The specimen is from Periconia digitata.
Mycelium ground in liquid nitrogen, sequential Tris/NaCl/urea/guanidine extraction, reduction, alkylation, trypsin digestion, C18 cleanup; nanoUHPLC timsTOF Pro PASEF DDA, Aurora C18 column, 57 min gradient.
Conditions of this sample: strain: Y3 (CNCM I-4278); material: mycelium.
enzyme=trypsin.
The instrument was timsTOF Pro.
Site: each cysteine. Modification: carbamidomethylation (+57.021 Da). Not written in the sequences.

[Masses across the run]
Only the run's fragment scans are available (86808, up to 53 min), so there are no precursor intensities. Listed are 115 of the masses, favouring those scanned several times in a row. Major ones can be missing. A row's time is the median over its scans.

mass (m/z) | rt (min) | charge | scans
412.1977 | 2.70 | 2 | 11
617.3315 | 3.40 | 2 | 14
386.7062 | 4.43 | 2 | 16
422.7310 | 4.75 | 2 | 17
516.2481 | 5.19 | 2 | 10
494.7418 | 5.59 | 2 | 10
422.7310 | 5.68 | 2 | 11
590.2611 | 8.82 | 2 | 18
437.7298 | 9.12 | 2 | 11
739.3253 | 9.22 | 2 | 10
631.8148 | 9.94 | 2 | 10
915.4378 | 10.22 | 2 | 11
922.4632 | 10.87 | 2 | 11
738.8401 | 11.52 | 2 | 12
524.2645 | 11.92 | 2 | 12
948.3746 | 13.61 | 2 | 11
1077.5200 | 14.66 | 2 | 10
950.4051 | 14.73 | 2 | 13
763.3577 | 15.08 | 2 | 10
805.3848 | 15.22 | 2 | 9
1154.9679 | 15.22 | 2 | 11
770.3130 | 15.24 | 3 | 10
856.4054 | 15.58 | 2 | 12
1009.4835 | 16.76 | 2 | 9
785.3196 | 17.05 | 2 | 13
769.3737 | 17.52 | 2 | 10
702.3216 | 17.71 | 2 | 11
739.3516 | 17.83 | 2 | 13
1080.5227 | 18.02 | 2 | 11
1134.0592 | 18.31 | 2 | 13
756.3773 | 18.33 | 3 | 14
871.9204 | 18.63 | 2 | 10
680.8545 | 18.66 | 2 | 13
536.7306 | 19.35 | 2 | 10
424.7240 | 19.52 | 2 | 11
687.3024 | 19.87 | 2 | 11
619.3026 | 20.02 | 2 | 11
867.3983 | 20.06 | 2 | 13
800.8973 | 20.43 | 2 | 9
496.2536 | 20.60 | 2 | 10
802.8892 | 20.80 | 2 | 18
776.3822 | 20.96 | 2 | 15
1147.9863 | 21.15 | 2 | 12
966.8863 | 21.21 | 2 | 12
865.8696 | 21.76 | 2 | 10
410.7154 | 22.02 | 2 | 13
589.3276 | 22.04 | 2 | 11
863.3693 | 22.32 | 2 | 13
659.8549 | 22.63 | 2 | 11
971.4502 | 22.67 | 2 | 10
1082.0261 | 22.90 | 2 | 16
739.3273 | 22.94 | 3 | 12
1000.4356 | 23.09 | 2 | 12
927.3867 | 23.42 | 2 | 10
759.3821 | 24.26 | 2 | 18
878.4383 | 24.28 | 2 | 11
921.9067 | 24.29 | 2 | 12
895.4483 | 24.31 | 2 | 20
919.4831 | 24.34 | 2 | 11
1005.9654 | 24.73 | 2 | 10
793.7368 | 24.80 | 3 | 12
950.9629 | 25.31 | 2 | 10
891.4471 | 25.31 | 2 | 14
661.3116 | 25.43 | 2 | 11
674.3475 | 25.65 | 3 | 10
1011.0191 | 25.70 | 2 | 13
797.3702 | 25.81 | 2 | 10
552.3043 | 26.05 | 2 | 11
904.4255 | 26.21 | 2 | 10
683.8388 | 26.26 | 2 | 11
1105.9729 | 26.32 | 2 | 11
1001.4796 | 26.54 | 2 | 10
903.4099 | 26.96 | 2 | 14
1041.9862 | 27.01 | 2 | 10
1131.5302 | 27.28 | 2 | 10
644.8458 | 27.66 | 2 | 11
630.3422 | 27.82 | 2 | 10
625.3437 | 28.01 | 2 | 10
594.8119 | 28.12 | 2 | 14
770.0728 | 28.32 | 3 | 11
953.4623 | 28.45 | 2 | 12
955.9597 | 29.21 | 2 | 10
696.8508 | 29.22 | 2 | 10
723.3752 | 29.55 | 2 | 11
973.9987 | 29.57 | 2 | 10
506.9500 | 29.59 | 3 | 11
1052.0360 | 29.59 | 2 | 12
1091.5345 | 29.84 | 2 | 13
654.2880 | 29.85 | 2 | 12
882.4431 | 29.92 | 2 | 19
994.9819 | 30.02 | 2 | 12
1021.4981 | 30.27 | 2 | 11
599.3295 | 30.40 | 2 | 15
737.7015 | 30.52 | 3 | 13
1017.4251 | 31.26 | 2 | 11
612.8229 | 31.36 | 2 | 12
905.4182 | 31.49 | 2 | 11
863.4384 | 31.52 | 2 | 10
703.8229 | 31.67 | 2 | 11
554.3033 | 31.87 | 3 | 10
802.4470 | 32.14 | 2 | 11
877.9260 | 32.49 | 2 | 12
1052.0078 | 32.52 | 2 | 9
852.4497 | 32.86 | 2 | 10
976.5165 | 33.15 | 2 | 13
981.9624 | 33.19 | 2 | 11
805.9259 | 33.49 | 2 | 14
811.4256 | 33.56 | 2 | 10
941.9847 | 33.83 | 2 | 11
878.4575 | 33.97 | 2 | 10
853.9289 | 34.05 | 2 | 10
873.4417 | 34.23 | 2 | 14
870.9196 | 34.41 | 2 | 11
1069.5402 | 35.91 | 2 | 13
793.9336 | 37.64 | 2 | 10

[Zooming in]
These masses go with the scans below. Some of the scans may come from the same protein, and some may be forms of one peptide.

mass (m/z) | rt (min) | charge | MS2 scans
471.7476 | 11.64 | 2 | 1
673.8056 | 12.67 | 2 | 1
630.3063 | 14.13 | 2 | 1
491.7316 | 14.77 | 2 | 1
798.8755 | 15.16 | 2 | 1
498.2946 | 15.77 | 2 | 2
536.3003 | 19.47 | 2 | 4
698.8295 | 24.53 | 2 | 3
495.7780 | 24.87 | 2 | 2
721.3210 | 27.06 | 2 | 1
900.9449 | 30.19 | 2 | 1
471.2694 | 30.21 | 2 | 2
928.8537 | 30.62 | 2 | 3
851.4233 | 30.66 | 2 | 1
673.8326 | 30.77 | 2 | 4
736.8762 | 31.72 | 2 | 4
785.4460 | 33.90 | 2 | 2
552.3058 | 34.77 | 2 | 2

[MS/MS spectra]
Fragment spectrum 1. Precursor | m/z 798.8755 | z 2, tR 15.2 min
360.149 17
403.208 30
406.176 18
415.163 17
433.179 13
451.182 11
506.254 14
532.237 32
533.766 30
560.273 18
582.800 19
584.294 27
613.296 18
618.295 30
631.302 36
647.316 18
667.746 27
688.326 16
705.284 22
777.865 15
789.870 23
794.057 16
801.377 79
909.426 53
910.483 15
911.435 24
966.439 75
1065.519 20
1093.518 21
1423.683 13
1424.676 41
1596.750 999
What each peak is: [(403.208, "y3"), (618.295, "y5"), (909.426, "y8"), (966.439, "y9"), (1065.519, "y10"), (582.800, "y11++"), (647.316, "y12++"), (1424.676, "y13"), (433.179, "b4"), (532.237, "b5"), (631.302, "b6"), (688.326, "b7"), (1093.518, "b11"), (415.163, "b4-H2O"), (613.296, "b6-H2O"), (789.870, "parent-H2O++"), (1596.750, "parent"), (406.176, "internal-GPHN")]
Ranked matches:
1) ATMEVVGGPHNTPMR (near certain)
From: Uncharacterized protein (PDIGIT_LOCUS2728, A0A9W4U5K6)

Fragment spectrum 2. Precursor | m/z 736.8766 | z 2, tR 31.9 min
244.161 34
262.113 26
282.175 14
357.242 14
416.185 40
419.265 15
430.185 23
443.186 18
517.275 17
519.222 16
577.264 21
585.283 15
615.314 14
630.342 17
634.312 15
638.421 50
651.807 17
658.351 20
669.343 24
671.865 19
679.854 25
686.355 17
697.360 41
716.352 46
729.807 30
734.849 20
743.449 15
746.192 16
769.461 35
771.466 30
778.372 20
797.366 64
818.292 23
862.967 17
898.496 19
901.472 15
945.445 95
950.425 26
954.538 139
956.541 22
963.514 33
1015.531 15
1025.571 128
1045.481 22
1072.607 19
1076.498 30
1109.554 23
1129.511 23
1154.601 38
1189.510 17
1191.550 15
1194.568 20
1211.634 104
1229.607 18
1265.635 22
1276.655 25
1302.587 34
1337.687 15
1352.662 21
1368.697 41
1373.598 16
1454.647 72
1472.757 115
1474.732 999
What each peak is: [(244.161, "y2"), (357.242, "y3"), (638.421, "y6"), (769.461, "y7"), (954.538, "y9"), (1025.571, "y10"), (1154.601, "y11"), (1211.634, "y12"), (679.854, "y13++"), (262.113, "b2"), (519.222, "b5"), (1045.481, "b10"), (1229.607, "b12"), (1472.757, "parent")]
Ranked matches:
1) NFGEAGQMPLALPK (near certain)
From: Uncharacterized protein (PDIGIT_LOCUS2728, A0A9W4U5K6)

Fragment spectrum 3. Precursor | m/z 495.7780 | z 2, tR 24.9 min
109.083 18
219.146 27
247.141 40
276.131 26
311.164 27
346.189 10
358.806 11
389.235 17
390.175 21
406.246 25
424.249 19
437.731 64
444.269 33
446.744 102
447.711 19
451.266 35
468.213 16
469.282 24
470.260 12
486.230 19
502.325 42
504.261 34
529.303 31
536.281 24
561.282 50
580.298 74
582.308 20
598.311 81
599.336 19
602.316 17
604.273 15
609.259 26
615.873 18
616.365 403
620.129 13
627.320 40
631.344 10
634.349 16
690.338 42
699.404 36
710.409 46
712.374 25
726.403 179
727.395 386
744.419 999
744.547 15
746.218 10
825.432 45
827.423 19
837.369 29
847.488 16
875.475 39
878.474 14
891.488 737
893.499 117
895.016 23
What each peak is: [(389.235, "y3"), (502.325, "y4"), (616.365, "y5"), (744.419, "y6"), (891.488, "y7"), (247.141, "b2"), (602.316, "b5"), (599.336, "y5-NH3"), (726.403, "y6-H2O"), (727.395, "y6-NH3"), (437.731, "y7-NH3++"), (827.423, "b7-NH3"), (219.146, "a2"), (276.131, "internal-FQ"), (390.175, "internal-FQN"), (470.260, "internal-NLLE")]
Ranked matches:
1) VFQNLLEK (near certain)
From: Rieske domain-containing protein (PDIGIT_LOCUS1594, A0A9W4U4B5)

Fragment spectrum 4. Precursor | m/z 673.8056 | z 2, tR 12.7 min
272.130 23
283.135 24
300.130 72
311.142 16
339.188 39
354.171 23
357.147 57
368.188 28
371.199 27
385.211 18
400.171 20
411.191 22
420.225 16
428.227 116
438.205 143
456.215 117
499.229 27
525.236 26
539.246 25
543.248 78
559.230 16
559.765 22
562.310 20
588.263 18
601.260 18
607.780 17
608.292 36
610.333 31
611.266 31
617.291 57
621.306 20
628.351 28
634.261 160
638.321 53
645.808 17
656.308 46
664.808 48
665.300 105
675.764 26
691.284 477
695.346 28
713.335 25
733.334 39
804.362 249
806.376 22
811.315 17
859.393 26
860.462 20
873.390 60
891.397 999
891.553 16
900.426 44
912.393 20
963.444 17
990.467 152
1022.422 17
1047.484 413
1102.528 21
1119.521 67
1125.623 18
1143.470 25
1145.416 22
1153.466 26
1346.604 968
What each peak is: [(634.261, "y6"), (691.284, "y7"), (804.362, "y8"), (891.397, "y9"), (990.467, "y10"), (1047.484, "y11"), (559.765, "y12++"), (300.130, "b5"), (357.147, "b6"), (456.215, "b7"), (543.248, "b8"), (1143.470, "b14"), (559.230, "y5-H2O"), (873.390, "y9-H2O"), (607.780, "y14-H2O++"), (438.205, "b7-H2O"), (525.236, "b8-H2O"), (638.321, "b9-H2O"), (695.346, "b10-H2O"), (272.130, "a5"), (664.808, "parent-H2O++"), (665.300, "parent-NH3++"), (1346.604, "parent")]
Ranked matches:
1) GGGGAGVSLGGEDEGK (near certain)
From: HIG1 domain-containing protein (PDIGIT_LOCUS9246, A0A9W4XLA4)

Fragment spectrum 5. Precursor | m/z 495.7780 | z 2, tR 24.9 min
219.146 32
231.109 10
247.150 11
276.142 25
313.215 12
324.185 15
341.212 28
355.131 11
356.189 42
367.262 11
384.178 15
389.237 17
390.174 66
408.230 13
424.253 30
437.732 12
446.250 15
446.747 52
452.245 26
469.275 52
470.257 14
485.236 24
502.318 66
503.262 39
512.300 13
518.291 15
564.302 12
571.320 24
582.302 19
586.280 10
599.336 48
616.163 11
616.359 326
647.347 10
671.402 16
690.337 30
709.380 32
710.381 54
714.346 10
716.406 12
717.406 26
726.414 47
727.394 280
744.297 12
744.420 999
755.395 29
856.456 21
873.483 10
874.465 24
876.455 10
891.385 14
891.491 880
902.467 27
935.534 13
Same precursor as scan 3 and at about the same time. The peaks in common include scan 3's y3, y4, y5, y6 and y7.
What each peak is: [(389.237, "y3"), (502.318, "y4"), (616.359, "y5"), (744.420, "y6"), (891.491, "y7"), (446.250, "y7++"), (599.336, "y5-NH3"), (726.414, "y6-H2O"), (727.394, "y6-NH3"), (873.483, "y7-H2O"), (874.465, "y7-NH3"), (437.732, "y7-NH3++"), (219.146, "a2"), (356.189, "internal-QNL"), (390.174, "internal-FQN"), (469.275, "internal-QNLL"), (470.257, "internal-NLLE")]
Ranked matches:
1) VFQNLLEK (near certain)
From: Rieske domain-containing protein (PDIGIT_LOCUS1594, A0A9W4U4B5)

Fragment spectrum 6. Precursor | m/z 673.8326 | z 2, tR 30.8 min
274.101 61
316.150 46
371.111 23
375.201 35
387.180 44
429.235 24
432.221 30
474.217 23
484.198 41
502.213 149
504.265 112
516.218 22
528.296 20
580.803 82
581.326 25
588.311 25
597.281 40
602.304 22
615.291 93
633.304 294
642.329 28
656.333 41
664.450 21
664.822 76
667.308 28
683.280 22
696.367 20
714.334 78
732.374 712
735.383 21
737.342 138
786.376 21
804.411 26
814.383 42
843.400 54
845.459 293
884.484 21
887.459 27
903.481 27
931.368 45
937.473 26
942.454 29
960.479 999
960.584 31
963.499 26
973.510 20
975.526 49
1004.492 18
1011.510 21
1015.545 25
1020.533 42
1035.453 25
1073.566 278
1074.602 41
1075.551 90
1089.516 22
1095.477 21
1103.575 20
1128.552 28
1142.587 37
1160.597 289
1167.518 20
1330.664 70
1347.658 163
What each peak is: [(504.265, "y4"), (633.304, "y5"), (732.374, "y6"), (845.459, "y7"), (960.479, "y8"), (1073.566, "y9"), (1160.597, "y10"), (580.803, "y10++"), (274.101, "b3"), (387.180, "b4"), (502.213, "b5"), (615.291, "b6"), (843.400, "b8"), (942.454, "y8-H2O"), (1142.587, "y10-H2O"), (484.198, "b5-H2O"), (597.281, "b6-H2O"), (696.367, "b7-H2O"), (474.217, "a5"), (664.822, "parent-H2O++"), (316.150, "internal-SID"), (429.235, "internal-SIDI")]
Ranked matches:
1) DASIDIVEEEVK (near certain)
From: Rieske domain-containing protein (PDIGIT_LOCUS1594, A0A9W4U4B5)

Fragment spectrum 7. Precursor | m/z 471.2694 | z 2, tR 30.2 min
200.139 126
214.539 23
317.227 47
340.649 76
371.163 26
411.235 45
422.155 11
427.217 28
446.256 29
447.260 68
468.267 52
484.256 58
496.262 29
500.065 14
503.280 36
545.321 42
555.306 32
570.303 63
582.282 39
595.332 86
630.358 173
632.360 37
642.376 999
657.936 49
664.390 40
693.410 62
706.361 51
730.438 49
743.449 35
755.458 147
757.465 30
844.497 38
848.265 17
What each peak is: [(446.256, "y4"), (545.321, "y5"), (642.376, "y6"), (755.458, "y7")]
Ranked matches:
1) WLPVEGLK (very likely)
From: Rieske domain-containing protein (PDIGIT_LOCUS1594, A0A9W4U4B5)

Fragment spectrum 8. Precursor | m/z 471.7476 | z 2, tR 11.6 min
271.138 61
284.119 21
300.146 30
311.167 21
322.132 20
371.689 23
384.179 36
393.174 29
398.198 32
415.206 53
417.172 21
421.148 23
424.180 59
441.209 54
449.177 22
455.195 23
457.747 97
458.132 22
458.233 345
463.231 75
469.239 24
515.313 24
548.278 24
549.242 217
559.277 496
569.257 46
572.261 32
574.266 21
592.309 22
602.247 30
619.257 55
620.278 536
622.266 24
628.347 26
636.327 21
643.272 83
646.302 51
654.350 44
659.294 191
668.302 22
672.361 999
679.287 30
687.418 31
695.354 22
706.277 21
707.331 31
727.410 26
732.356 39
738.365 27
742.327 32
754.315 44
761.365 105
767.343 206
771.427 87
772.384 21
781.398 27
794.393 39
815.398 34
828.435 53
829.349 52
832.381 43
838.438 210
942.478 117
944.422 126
What each peak is: [(458.233, "y4"), (559.277, "y5"), (672.361, "y6"), (771.427, "y7"), (271.138, "b3"), (441.209, "y4-NH3"), (654.350, "y6-H2O"), (463.231, "parent-NH3++"), (284.119, "internal-PEG")]
Ranked matches:
1) NGVLTPEGR (near certain)
From: Rieske domain-containing protein (PDIGIT_LOCUS1594, A0A9W4U4B5)

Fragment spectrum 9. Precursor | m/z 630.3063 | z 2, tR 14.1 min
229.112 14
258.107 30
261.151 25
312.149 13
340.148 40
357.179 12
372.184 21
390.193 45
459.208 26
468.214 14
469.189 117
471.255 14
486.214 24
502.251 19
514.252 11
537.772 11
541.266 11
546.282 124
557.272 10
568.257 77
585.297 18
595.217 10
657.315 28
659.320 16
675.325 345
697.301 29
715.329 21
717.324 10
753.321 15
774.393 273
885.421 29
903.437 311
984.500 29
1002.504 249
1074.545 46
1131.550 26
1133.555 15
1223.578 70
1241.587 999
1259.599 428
What each peak is: [(261.151, "y3"), (390.193, "y4"), (546.282, "y6"), (675.325, "y7"), (774.393, "y8"), (903.437, "y9"), (1002.504, "y10"), (1131.550, "y11"), (258.107, "b2"), (357.179, "b3"), (486.214, "b4"), (585.297, "b5"), (372.184, "y4-H2O"), (471.255, "y5-H2O"), (657.315, "y7-H2O"), (885.421, "y9-H2O"), (984.500, "y10-H2O"), (557.272, "y11-H2O++"), (340.148, "b3-NH3"), (468.214, "b4-H2O"), (469.189, "b4-NH3"), (568.257, "b5-NH3"), (697.301, "b6-NH3"), (753.321, "b7-H2O"), (1259.599, "parent")]
Ranked matches:
1) QEVEVEGVEGGK (near certain)
From: Rieske domain-containing protein (PDIGIT_LOCUS1594, A0A9W4U4B5)

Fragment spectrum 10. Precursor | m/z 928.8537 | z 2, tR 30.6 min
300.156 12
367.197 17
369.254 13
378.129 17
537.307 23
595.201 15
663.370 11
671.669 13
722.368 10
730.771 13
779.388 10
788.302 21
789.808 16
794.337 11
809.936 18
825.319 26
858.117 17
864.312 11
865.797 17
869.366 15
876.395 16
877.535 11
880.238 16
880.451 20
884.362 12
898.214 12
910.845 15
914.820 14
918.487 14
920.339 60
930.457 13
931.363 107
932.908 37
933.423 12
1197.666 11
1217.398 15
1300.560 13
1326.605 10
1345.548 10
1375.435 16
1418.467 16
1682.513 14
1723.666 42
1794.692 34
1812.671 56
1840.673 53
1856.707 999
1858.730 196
What each peak is: no ion series assigned
Ranked matches: unassigned

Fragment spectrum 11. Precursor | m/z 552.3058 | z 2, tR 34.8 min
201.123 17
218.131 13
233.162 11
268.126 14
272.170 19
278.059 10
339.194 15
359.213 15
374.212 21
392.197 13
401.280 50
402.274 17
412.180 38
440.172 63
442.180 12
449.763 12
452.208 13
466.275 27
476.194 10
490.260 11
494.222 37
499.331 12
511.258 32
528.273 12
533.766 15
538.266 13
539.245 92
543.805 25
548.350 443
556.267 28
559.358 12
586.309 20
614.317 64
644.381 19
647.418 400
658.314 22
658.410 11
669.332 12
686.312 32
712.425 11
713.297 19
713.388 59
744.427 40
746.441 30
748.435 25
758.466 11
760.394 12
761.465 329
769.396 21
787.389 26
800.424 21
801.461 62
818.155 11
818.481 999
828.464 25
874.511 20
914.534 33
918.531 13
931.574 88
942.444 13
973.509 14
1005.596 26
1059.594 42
What each peak is: [(401.280, "y3"), (548.350, "y4"), (647.418, "y5"), (761.465, "y6"), (818.481, "y7"), (556.267, "b6"), (744.427, "y6-NH3"), (801.461, "y7-NH3"), (914.534, "y8-NH3"), (268.126, "b3-H2O"), (440.172, "b5-NH3"), (539.245, "b6-NH3"), (686.312, "b7-NH3"), (528.273, "a6")]
Ranked matches:
1) GDLGNVFLLR (near certain)
From: Rieske domain-containing protein (PDIGIT_LOCUS1594, A0A9W4U4B5)

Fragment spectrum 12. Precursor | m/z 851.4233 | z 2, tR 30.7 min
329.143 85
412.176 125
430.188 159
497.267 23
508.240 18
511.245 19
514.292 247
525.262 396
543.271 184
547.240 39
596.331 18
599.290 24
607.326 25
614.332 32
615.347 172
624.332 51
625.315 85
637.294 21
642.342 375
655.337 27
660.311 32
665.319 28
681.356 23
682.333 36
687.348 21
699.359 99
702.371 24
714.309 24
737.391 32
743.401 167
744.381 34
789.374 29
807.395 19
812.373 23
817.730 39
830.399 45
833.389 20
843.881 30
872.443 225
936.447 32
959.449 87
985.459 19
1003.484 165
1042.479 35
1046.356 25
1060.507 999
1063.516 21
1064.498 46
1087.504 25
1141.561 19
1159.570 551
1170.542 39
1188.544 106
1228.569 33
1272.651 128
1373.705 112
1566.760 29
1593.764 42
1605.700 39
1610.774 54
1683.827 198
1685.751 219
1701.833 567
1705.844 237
What each peak is: [(514.292, "y4"), (615.347, "y5"), (743.401, "y6"), (872.443, "y7"), (1003.484, "y8"), (1060.507, "y9"), (1159.570, "y10"), (1272.651, "y11"), (1373.705, "y12"), (687.348, "y12++"), (329.143, "b3"), (430.188, "b4"), (543.271, "b5"), (642.342, "b6"), (699.359, "b7"), (830.399, "b8"), (959.449, "b9"), (1087.504, "b10"), (1188.544, "b11"), (497.267, "y4-NH3"), (985.459, "y8-H2O"), (1042.479, "y9-H2O"), (1141.561, "y10-H2O"), (412.176, "b4-H2O"), (525.262, "b5-H2O"), (624.332, "b6-H2O"), (625.315, "b6-NH3"), (681.356, "b7-H2O"), (682.333, "b7-NH3"), (1170.542, "b11-H2O"), (1701.833, "parent")]
Ranked matches:
1) NDVTIVGMEQTPLER (near certain)
From: Rieske domain-containing protein (PDIGIT_LOCUS1594, A0A9W4U4B5)

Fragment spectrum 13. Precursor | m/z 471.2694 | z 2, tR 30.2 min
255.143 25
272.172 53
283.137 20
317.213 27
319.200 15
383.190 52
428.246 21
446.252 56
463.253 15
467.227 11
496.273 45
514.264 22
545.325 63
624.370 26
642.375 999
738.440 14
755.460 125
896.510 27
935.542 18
Same precursor as scan 7 and at about the same time. Recurring here: that scan's y4, y5, y6 and y7.
What each peak is: [(317.213, "y3"), (446.252, "y4"), (545.325, "y5"), (642.375, "y6"), (755.460, "y7"), (428.246, "y4-H2O"), (624.370, "y6-H2O"), (738.440, "y7-NH3"), (272.172, "a2"), (383.190, "internal-PVEG"), (496.273, "internal-PVEGL")]
Ranked matches:
1) WLPVEGLK (near certain)
From: Rieske domain-containing protein (PDIGIT_LOCUS1594, A0A9W4U4B5)

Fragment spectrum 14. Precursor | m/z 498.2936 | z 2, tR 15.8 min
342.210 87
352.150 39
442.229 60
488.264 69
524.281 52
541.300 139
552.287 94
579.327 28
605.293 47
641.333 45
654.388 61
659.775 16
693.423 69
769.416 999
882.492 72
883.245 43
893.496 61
What each peak is: [(769.416, "y6"), (882.492, "y7")]
Ranked matches:
1) LLEKHLDK (long shot)
From: Uncharacterized protein (PDIGIT_LOCUS2824, A0A9W4XLU2), if the peptide is right

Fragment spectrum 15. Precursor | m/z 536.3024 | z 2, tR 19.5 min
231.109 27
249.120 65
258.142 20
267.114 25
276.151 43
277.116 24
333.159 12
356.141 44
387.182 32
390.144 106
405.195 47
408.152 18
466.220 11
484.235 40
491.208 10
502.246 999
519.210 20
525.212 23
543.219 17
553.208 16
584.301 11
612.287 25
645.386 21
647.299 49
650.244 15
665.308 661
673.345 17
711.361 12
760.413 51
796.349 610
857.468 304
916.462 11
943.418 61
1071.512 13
What each peak is: [(645.386, "y6"), (760.413, "y7"), (857.468, "y8")]
Ranked matches:
1) TLPDTQGIVK (likely)
From: Rieske domain-containing protein (PDIGIT_LOCUS1594, A0A9W4U4B5), if the peptide is right

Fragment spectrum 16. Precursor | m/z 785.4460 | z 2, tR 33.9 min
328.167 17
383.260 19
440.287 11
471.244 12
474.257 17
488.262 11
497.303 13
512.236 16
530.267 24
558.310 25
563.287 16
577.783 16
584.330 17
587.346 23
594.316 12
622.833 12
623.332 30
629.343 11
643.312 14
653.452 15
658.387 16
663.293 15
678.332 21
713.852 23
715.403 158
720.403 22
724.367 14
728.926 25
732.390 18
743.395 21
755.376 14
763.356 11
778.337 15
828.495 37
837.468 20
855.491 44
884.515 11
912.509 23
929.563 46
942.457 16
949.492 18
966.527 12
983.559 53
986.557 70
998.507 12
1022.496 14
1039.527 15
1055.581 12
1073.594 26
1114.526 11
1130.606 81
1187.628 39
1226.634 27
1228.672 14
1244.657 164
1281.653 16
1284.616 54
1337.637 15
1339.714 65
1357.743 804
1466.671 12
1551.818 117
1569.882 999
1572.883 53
What each peak is: [(474.257, "y4"), (587.346, "y5"), (658.387, "y6"), (715.403, "y7"), (828.495, "y8"), (986.557, "y10"), (1073.594, "y11"), (1130.606, "y12"), (1187.628, "y13"), (594.316, "y13++"), (1244.657, "y14"), (622.833, "y14++"), (1357.743, "y15"), (383.260, "b4"), (440.287, "b5"), (497.303, "b6"), (584.330, "b7"), (855.491, "b10"), (912.509, "b11"), (983.559, "b12"), (1055.581, "y11-H2O"), (1226.634, "y14-H2O"), (1339.714, "y15-H2O"), (720.403, "y16-NH3++"), (837.468, "b10-H2O"), (884.515, "a11"), (1569.882, "parent")]
Ranked matches:
1) LVIGGGSGTLGAIEGLR (near certain)
From: Rieske domain-containing protein (PDIGIT_LOCUS1594, A0A9W4U4B5)

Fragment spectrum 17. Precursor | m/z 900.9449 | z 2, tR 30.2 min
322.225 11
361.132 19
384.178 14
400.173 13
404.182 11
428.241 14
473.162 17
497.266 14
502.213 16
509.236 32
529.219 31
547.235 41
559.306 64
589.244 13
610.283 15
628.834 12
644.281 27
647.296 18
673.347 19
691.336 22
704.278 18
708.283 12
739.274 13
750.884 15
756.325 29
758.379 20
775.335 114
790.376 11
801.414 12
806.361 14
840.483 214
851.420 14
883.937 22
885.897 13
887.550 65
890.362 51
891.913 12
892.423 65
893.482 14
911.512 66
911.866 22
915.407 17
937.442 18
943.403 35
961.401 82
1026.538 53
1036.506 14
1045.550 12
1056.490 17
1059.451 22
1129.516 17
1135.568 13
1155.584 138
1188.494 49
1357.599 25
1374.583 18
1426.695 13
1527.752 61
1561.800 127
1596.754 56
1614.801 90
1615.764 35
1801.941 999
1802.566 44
What each peak is: [(559.306, "y5"), (840.483, "y8"), (911.512, "y9"), (1026.538, "y10"), (1155.584, "y11"), (1426.695, "y14"), (1527.752, "y15"), (1614.801, "y16"), (547.235, "b6"), (775.335, "b8"), (890.362, "b9"), (961.401, "b10"), (1129.516, "b12"), (1357.599, "b14"), (1596.754, "y16-H2O"), (529.219, "b6-H2O"), (943.403, "b10-H2O"), (892.423, "parent-NH3++"), (361.132, "internal-STGD")]
Ranked matches:
1) SVSTGDVEDAPALDPLSK (near certain)
From: Rieske domain-containing protein (PDIGIT_LOCUS1594, A0A9W4U4B5)

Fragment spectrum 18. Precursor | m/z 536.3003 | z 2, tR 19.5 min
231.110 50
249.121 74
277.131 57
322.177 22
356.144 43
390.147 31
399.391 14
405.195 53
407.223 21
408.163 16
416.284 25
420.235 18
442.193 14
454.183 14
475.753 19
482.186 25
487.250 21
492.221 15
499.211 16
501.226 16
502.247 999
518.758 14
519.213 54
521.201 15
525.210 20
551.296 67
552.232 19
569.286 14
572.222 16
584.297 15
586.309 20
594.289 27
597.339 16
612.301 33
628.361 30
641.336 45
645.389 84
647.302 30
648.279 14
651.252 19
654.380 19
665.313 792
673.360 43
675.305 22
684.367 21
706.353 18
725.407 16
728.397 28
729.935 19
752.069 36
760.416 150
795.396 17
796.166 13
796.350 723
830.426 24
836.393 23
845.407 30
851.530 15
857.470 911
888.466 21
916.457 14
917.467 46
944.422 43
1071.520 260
What each peak is: [(416.284, "y4"), (645.389, "y6"), (760.416, "y7"), (857.470, "y8"), (628.361, "y6-NH3"), (420.235, "y8-H2O++"), (442.193, "internal-PDTQ"), (499.211, "internal-PDTQG"), (612.301, "internal-PDTQGI")]
Ranked matches:
1) TLPDTQGIVK (likely)
From: Rieske domain-containing protein (PDIGIT_LOCUS1594, A0A9W4U4B5), if the peptide is right
Apparently also in the isolation window: EFMYPEEK/2 at m/z 536.73, with y3 405.195, y4 502.247, y5 665.313, y6 796.350

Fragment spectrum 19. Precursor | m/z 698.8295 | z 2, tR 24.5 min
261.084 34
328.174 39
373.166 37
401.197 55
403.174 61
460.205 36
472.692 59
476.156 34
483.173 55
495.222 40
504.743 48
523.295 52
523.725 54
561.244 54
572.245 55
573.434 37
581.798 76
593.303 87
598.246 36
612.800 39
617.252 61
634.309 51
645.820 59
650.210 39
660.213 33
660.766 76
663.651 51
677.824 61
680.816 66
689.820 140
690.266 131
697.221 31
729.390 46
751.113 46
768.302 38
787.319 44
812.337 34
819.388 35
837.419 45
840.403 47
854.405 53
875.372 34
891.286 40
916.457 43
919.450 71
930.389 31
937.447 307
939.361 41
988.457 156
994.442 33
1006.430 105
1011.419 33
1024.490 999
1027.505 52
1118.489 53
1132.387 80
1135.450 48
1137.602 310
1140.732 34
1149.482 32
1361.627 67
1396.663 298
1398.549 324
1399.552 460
What each peak is: [(937.447, "y8"), (1024.490, "y9"), (612.800, "y11++"), (373.166, "b4"), (460.205, "b5"), (561.244, "b6"), (875.372, "b9"), (819.388, "y7-NH3"), (919.450, "y8-H2O"), (689.820, "parent-H2O++")]
Ranked matches:
1) DGSISTNEAFEVK (very likely)
From: Rieske domain-containing protein (PDIGIT_LOCUS1594, A0A9W4U4B5)

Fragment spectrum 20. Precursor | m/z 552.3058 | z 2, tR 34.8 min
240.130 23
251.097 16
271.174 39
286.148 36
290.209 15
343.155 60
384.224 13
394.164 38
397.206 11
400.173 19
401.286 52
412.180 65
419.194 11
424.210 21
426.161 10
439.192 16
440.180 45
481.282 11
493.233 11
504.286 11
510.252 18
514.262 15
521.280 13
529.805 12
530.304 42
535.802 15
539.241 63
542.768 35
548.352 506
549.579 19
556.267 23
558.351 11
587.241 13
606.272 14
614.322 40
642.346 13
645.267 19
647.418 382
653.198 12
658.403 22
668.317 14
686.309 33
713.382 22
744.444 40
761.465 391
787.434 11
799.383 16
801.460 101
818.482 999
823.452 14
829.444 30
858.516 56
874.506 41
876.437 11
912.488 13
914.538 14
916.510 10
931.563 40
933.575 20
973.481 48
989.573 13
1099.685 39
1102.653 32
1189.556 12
Same precursor as scan 11 and at about the same time. Shared peaks include that scan's b6, y3, y4, y5, y6 and y7.
What each peak is: [(401.286, "y3"), (548.352, "y4"), (647.418, "y5"), (761.465, "y6"), (818.482, "y7"), (931.563, "y8"), (343.155, "b4"), (556.267, "b6"), (271.174, "y2-NH3"), (801.460, "y7-NH3"), (914.538, "y8-NH3"), (439.192, "b5-H2O"), (440.180, "b5-NH3"), (539.241, "b6-NH3"), (686.309, "b7-NH3"), (799.383, "b8-NH3"), (384.224, "internal-LGNV")]
Ranked matches:
1) GDLGNVFLLR (near certain)
From: Rieske domain-containing protein (PDIGIT_LOCUS1594, A0A9W4U4B5)

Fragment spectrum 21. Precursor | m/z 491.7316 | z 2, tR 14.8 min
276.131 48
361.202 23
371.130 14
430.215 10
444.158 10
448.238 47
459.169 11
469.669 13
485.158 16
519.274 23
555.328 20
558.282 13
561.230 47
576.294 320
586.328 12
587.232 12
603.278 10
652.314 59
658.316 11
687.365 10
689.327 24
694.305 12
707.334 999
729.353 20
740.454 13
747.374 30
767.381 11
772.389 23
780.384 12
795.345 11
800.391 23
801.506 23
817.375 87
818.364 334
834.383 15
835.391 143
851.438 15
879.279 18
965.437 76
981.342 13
What each peak is: [(361.202, "y3"), (448.238, "y4"), (519.274, "y5"), (576.294, "y6"), (707.334, "y7"), (835.391, "y8"), (276.131, "b2"), (558.282, "y6-H2O"), (689.327, "y7-H2O"), (817.375, "y8-H2O"), (818.364, "y8-NH3")]
Ranked matches:
1) FQMGASVDK (near certain)
From: Rieske domain-containing protein (PDIGIT_LOCUS1594, A0A9W4U4B5)

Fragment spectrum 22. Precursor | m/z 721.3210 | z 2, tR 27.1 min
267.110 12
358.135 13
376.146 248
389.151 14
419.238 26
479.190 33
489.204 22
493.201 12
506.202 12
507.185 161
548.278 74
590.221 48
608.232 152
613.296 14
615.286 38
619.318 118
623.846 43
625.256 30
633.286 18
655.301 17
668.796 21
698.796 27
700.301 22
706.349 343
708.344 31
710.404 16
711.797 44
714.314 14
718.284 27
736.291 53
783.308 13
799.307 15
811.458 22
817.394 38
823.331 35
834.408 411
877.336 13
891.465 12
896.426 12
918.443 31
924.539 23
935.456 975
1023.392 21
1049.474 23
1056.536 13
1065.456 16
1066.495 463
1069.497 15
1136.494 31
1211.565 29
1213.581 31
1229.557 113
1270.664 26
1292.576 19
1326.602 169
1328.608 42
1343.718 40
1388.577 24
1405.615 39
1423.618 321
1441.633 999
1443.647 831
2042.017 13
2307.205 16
What each peak is: [(419.238, "y3"), (548.278, "y4"), (619.318, "y5"), (706.349, "y6"), (834.408, "y7"), (935.456, "y8"), (1066.495, "y9"), (1229.557, "y10"), (615.286, "y10++"), (1326.602, "y11"), (376.146, "b3"), (507.185, "b4"), (608.232, "b5"), (736.291, "b6"), (823.331, "b7"), (1023.392, "b9"), (1136.494, "b10"), (817.394, "y7-NH3"), (918.443, "y8-NH3"), (1049.474, "y9-NH3"), (1211.565, "y10-H2O"), (655.301, "y11-NH3++"), (358.135, "b3-H2O"), (590.221, "b5-H2O"), (718.284, "b6-H2O"), (877.336, "b8-NH3"), (479.190, "a4"), (1441.633, "parent")]
Ranked matches:
1) DPYMTQSAELMR (near certain)
From: Rieske domain-containing protein (PDIGIT_LOCUS1594, A0A9W4U4B5)

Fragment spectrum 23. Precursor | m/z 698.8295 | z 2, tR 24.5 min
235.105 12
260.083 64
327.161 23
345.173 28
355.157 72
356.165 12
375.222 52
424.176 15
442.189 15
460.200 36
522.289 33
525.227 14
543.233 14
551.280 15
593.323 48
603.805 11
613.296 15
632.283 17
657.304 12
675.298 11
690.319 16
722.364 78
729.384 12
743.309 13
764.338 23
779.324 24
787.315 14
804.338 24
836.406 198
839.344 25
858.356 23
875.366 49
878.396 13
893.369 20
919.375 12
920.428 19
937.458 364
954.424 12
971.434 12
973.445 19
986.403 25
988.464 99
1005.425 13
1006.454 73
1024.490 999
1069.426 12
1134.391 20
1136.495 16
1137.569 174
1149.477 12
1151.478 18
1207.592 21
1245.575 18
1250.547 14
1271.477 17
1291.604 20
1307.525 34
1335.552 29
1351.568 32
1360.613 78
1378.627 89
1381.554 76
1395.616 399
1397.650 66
The same precursor as scan 19 and at about the same time. Shared peaks include scan 19's b5, b9, y8 and y9.
What each peak is: [(375.222, "y3"), (522.289, "y4"), (593.323, "y5"), (722.364, "y6"), (836.406, "y7"), (937.458, "y8"), (1024.490, "y9"), (1137.569, "y10"), (260.083, "b3"), (460.200, "b5"), (675.298, "b7"), (804.338, "b8"), (875.366, "b9"), (1151.478, "b11"), (1250.547, "b12"), (920.428, "y8-NH3"), (1207.592, "y11-NH3"), (603.805, "y11-H2O++"), (355.157, "b4-H2O"), (442.189, "b5-H2O"), (543.233, "b6-H2O"), (787.315, "b8-NH3"), (1005.425, "b10-NH3"), (690.319, "parent-NH3++"), (345.173, "internal-GSIS")]
Ranked matches:
1) DGSISTNEAFEVK (near certain)
From: Rieske domain-containing protein (PDIGIT_LOCUS1594, A0A9W4U4B5)

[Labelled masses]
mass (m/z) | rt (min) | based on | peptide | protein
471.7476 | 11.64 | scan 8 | NGVLTPEGR | Rieske domain-containing protein (A0A9W4U4B5)
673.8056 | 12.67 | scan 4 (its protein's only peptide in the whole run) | GGGGAGVSLGGEDEGK | HIG1 domain-containing protein (A0A9W4XLA4) (rests on one peptide)
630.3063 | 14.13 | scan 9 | QEVEVEGVEGGK | Rieske domain-containing protein (A0A9W4U4B5)
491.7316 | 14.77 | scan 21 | FQMGASVDK | Rieske domain-containing protein (A0A9W4U4B5)
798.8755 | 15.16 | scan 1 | ATMEVVGGPHNTPMR | Uncharacterized protein (A0A9W4U5K6)
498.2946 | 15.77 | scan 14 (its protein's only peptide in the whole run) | LLEKHLDK (only a guess) | Uncharacterized protein (A0A9W4XLU2), if the peptide is right (rests on one peptide)
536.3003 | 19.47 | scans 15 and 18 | TLPDTQGIVK (uncertain) | Rieske domain-containing protein (A0A9W4U4B5), if the peptide is right
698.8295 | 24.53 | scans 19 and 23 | DGSISTNEAFEVK | Rieske domain-containing protein (A0A9W4U4B5)
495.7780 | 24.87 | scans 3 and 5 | VFQNLLEK | Rieske domain-containing protein (A0A9W4U4B5)
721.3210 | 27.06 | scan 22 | DPYMTQSAELMR | Rieske domain-containing protein (A0A9W4U4B5)
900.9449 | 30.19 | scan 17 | SVSTGDVEDAPALDPLSK | Rieske domain-containing protein (A0A9W4U4B5)
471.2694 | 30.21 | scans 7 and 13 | WLPVEGLK | Rieske domain-containing protein (A0A9W4U4B5)
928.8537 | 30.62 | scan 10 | not assigned | -
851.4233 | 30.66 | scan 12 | NDVTIVGMEQTPLER | Rieske domain-containing protein (A0A9W4U4B5)
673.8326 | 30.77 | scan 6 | DASIDIVEEEVK | Rieske domain-containing protein (A0A9W4U4B5)
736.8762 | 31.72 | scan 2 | NFGEAGQMPLALPK | Uncharacterized protein (A0A9W4U5K6)
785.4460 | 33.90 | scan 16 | LVIGGGSGTLGAIEGLR | Rieske domain-containing protein (A0A9W4U4B5)
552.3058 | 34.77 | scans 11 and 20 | GDLGNVFLLR | Rieske domain-containing protein (A0A9W4U4B5)

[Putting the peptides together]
- Scans 1 and 2: 2 peptides of Uncharacterized protein (PDIGIT_LOCUS2728, A0A9W4U5K6). These scans cover residues 151-165 and 305-318 of its 354 residues.
- Scans 3, 5, 6, 7, 8, 9, 11, 12, 13, 16, 17, 19, 20, 21, 22 and 23: 12 peptides of Rieske domain-containing protein (PDIGIT_LOCUS1594, A0A9W4U4B5). These scans cover residues 55-66, 92-100, 111-128, 167-183, 228-239, 271-288, 328-342, 351-358, 363-371, 422-434 and 544-555 of its 582 residues. Scans 15 and 18 may belong here too.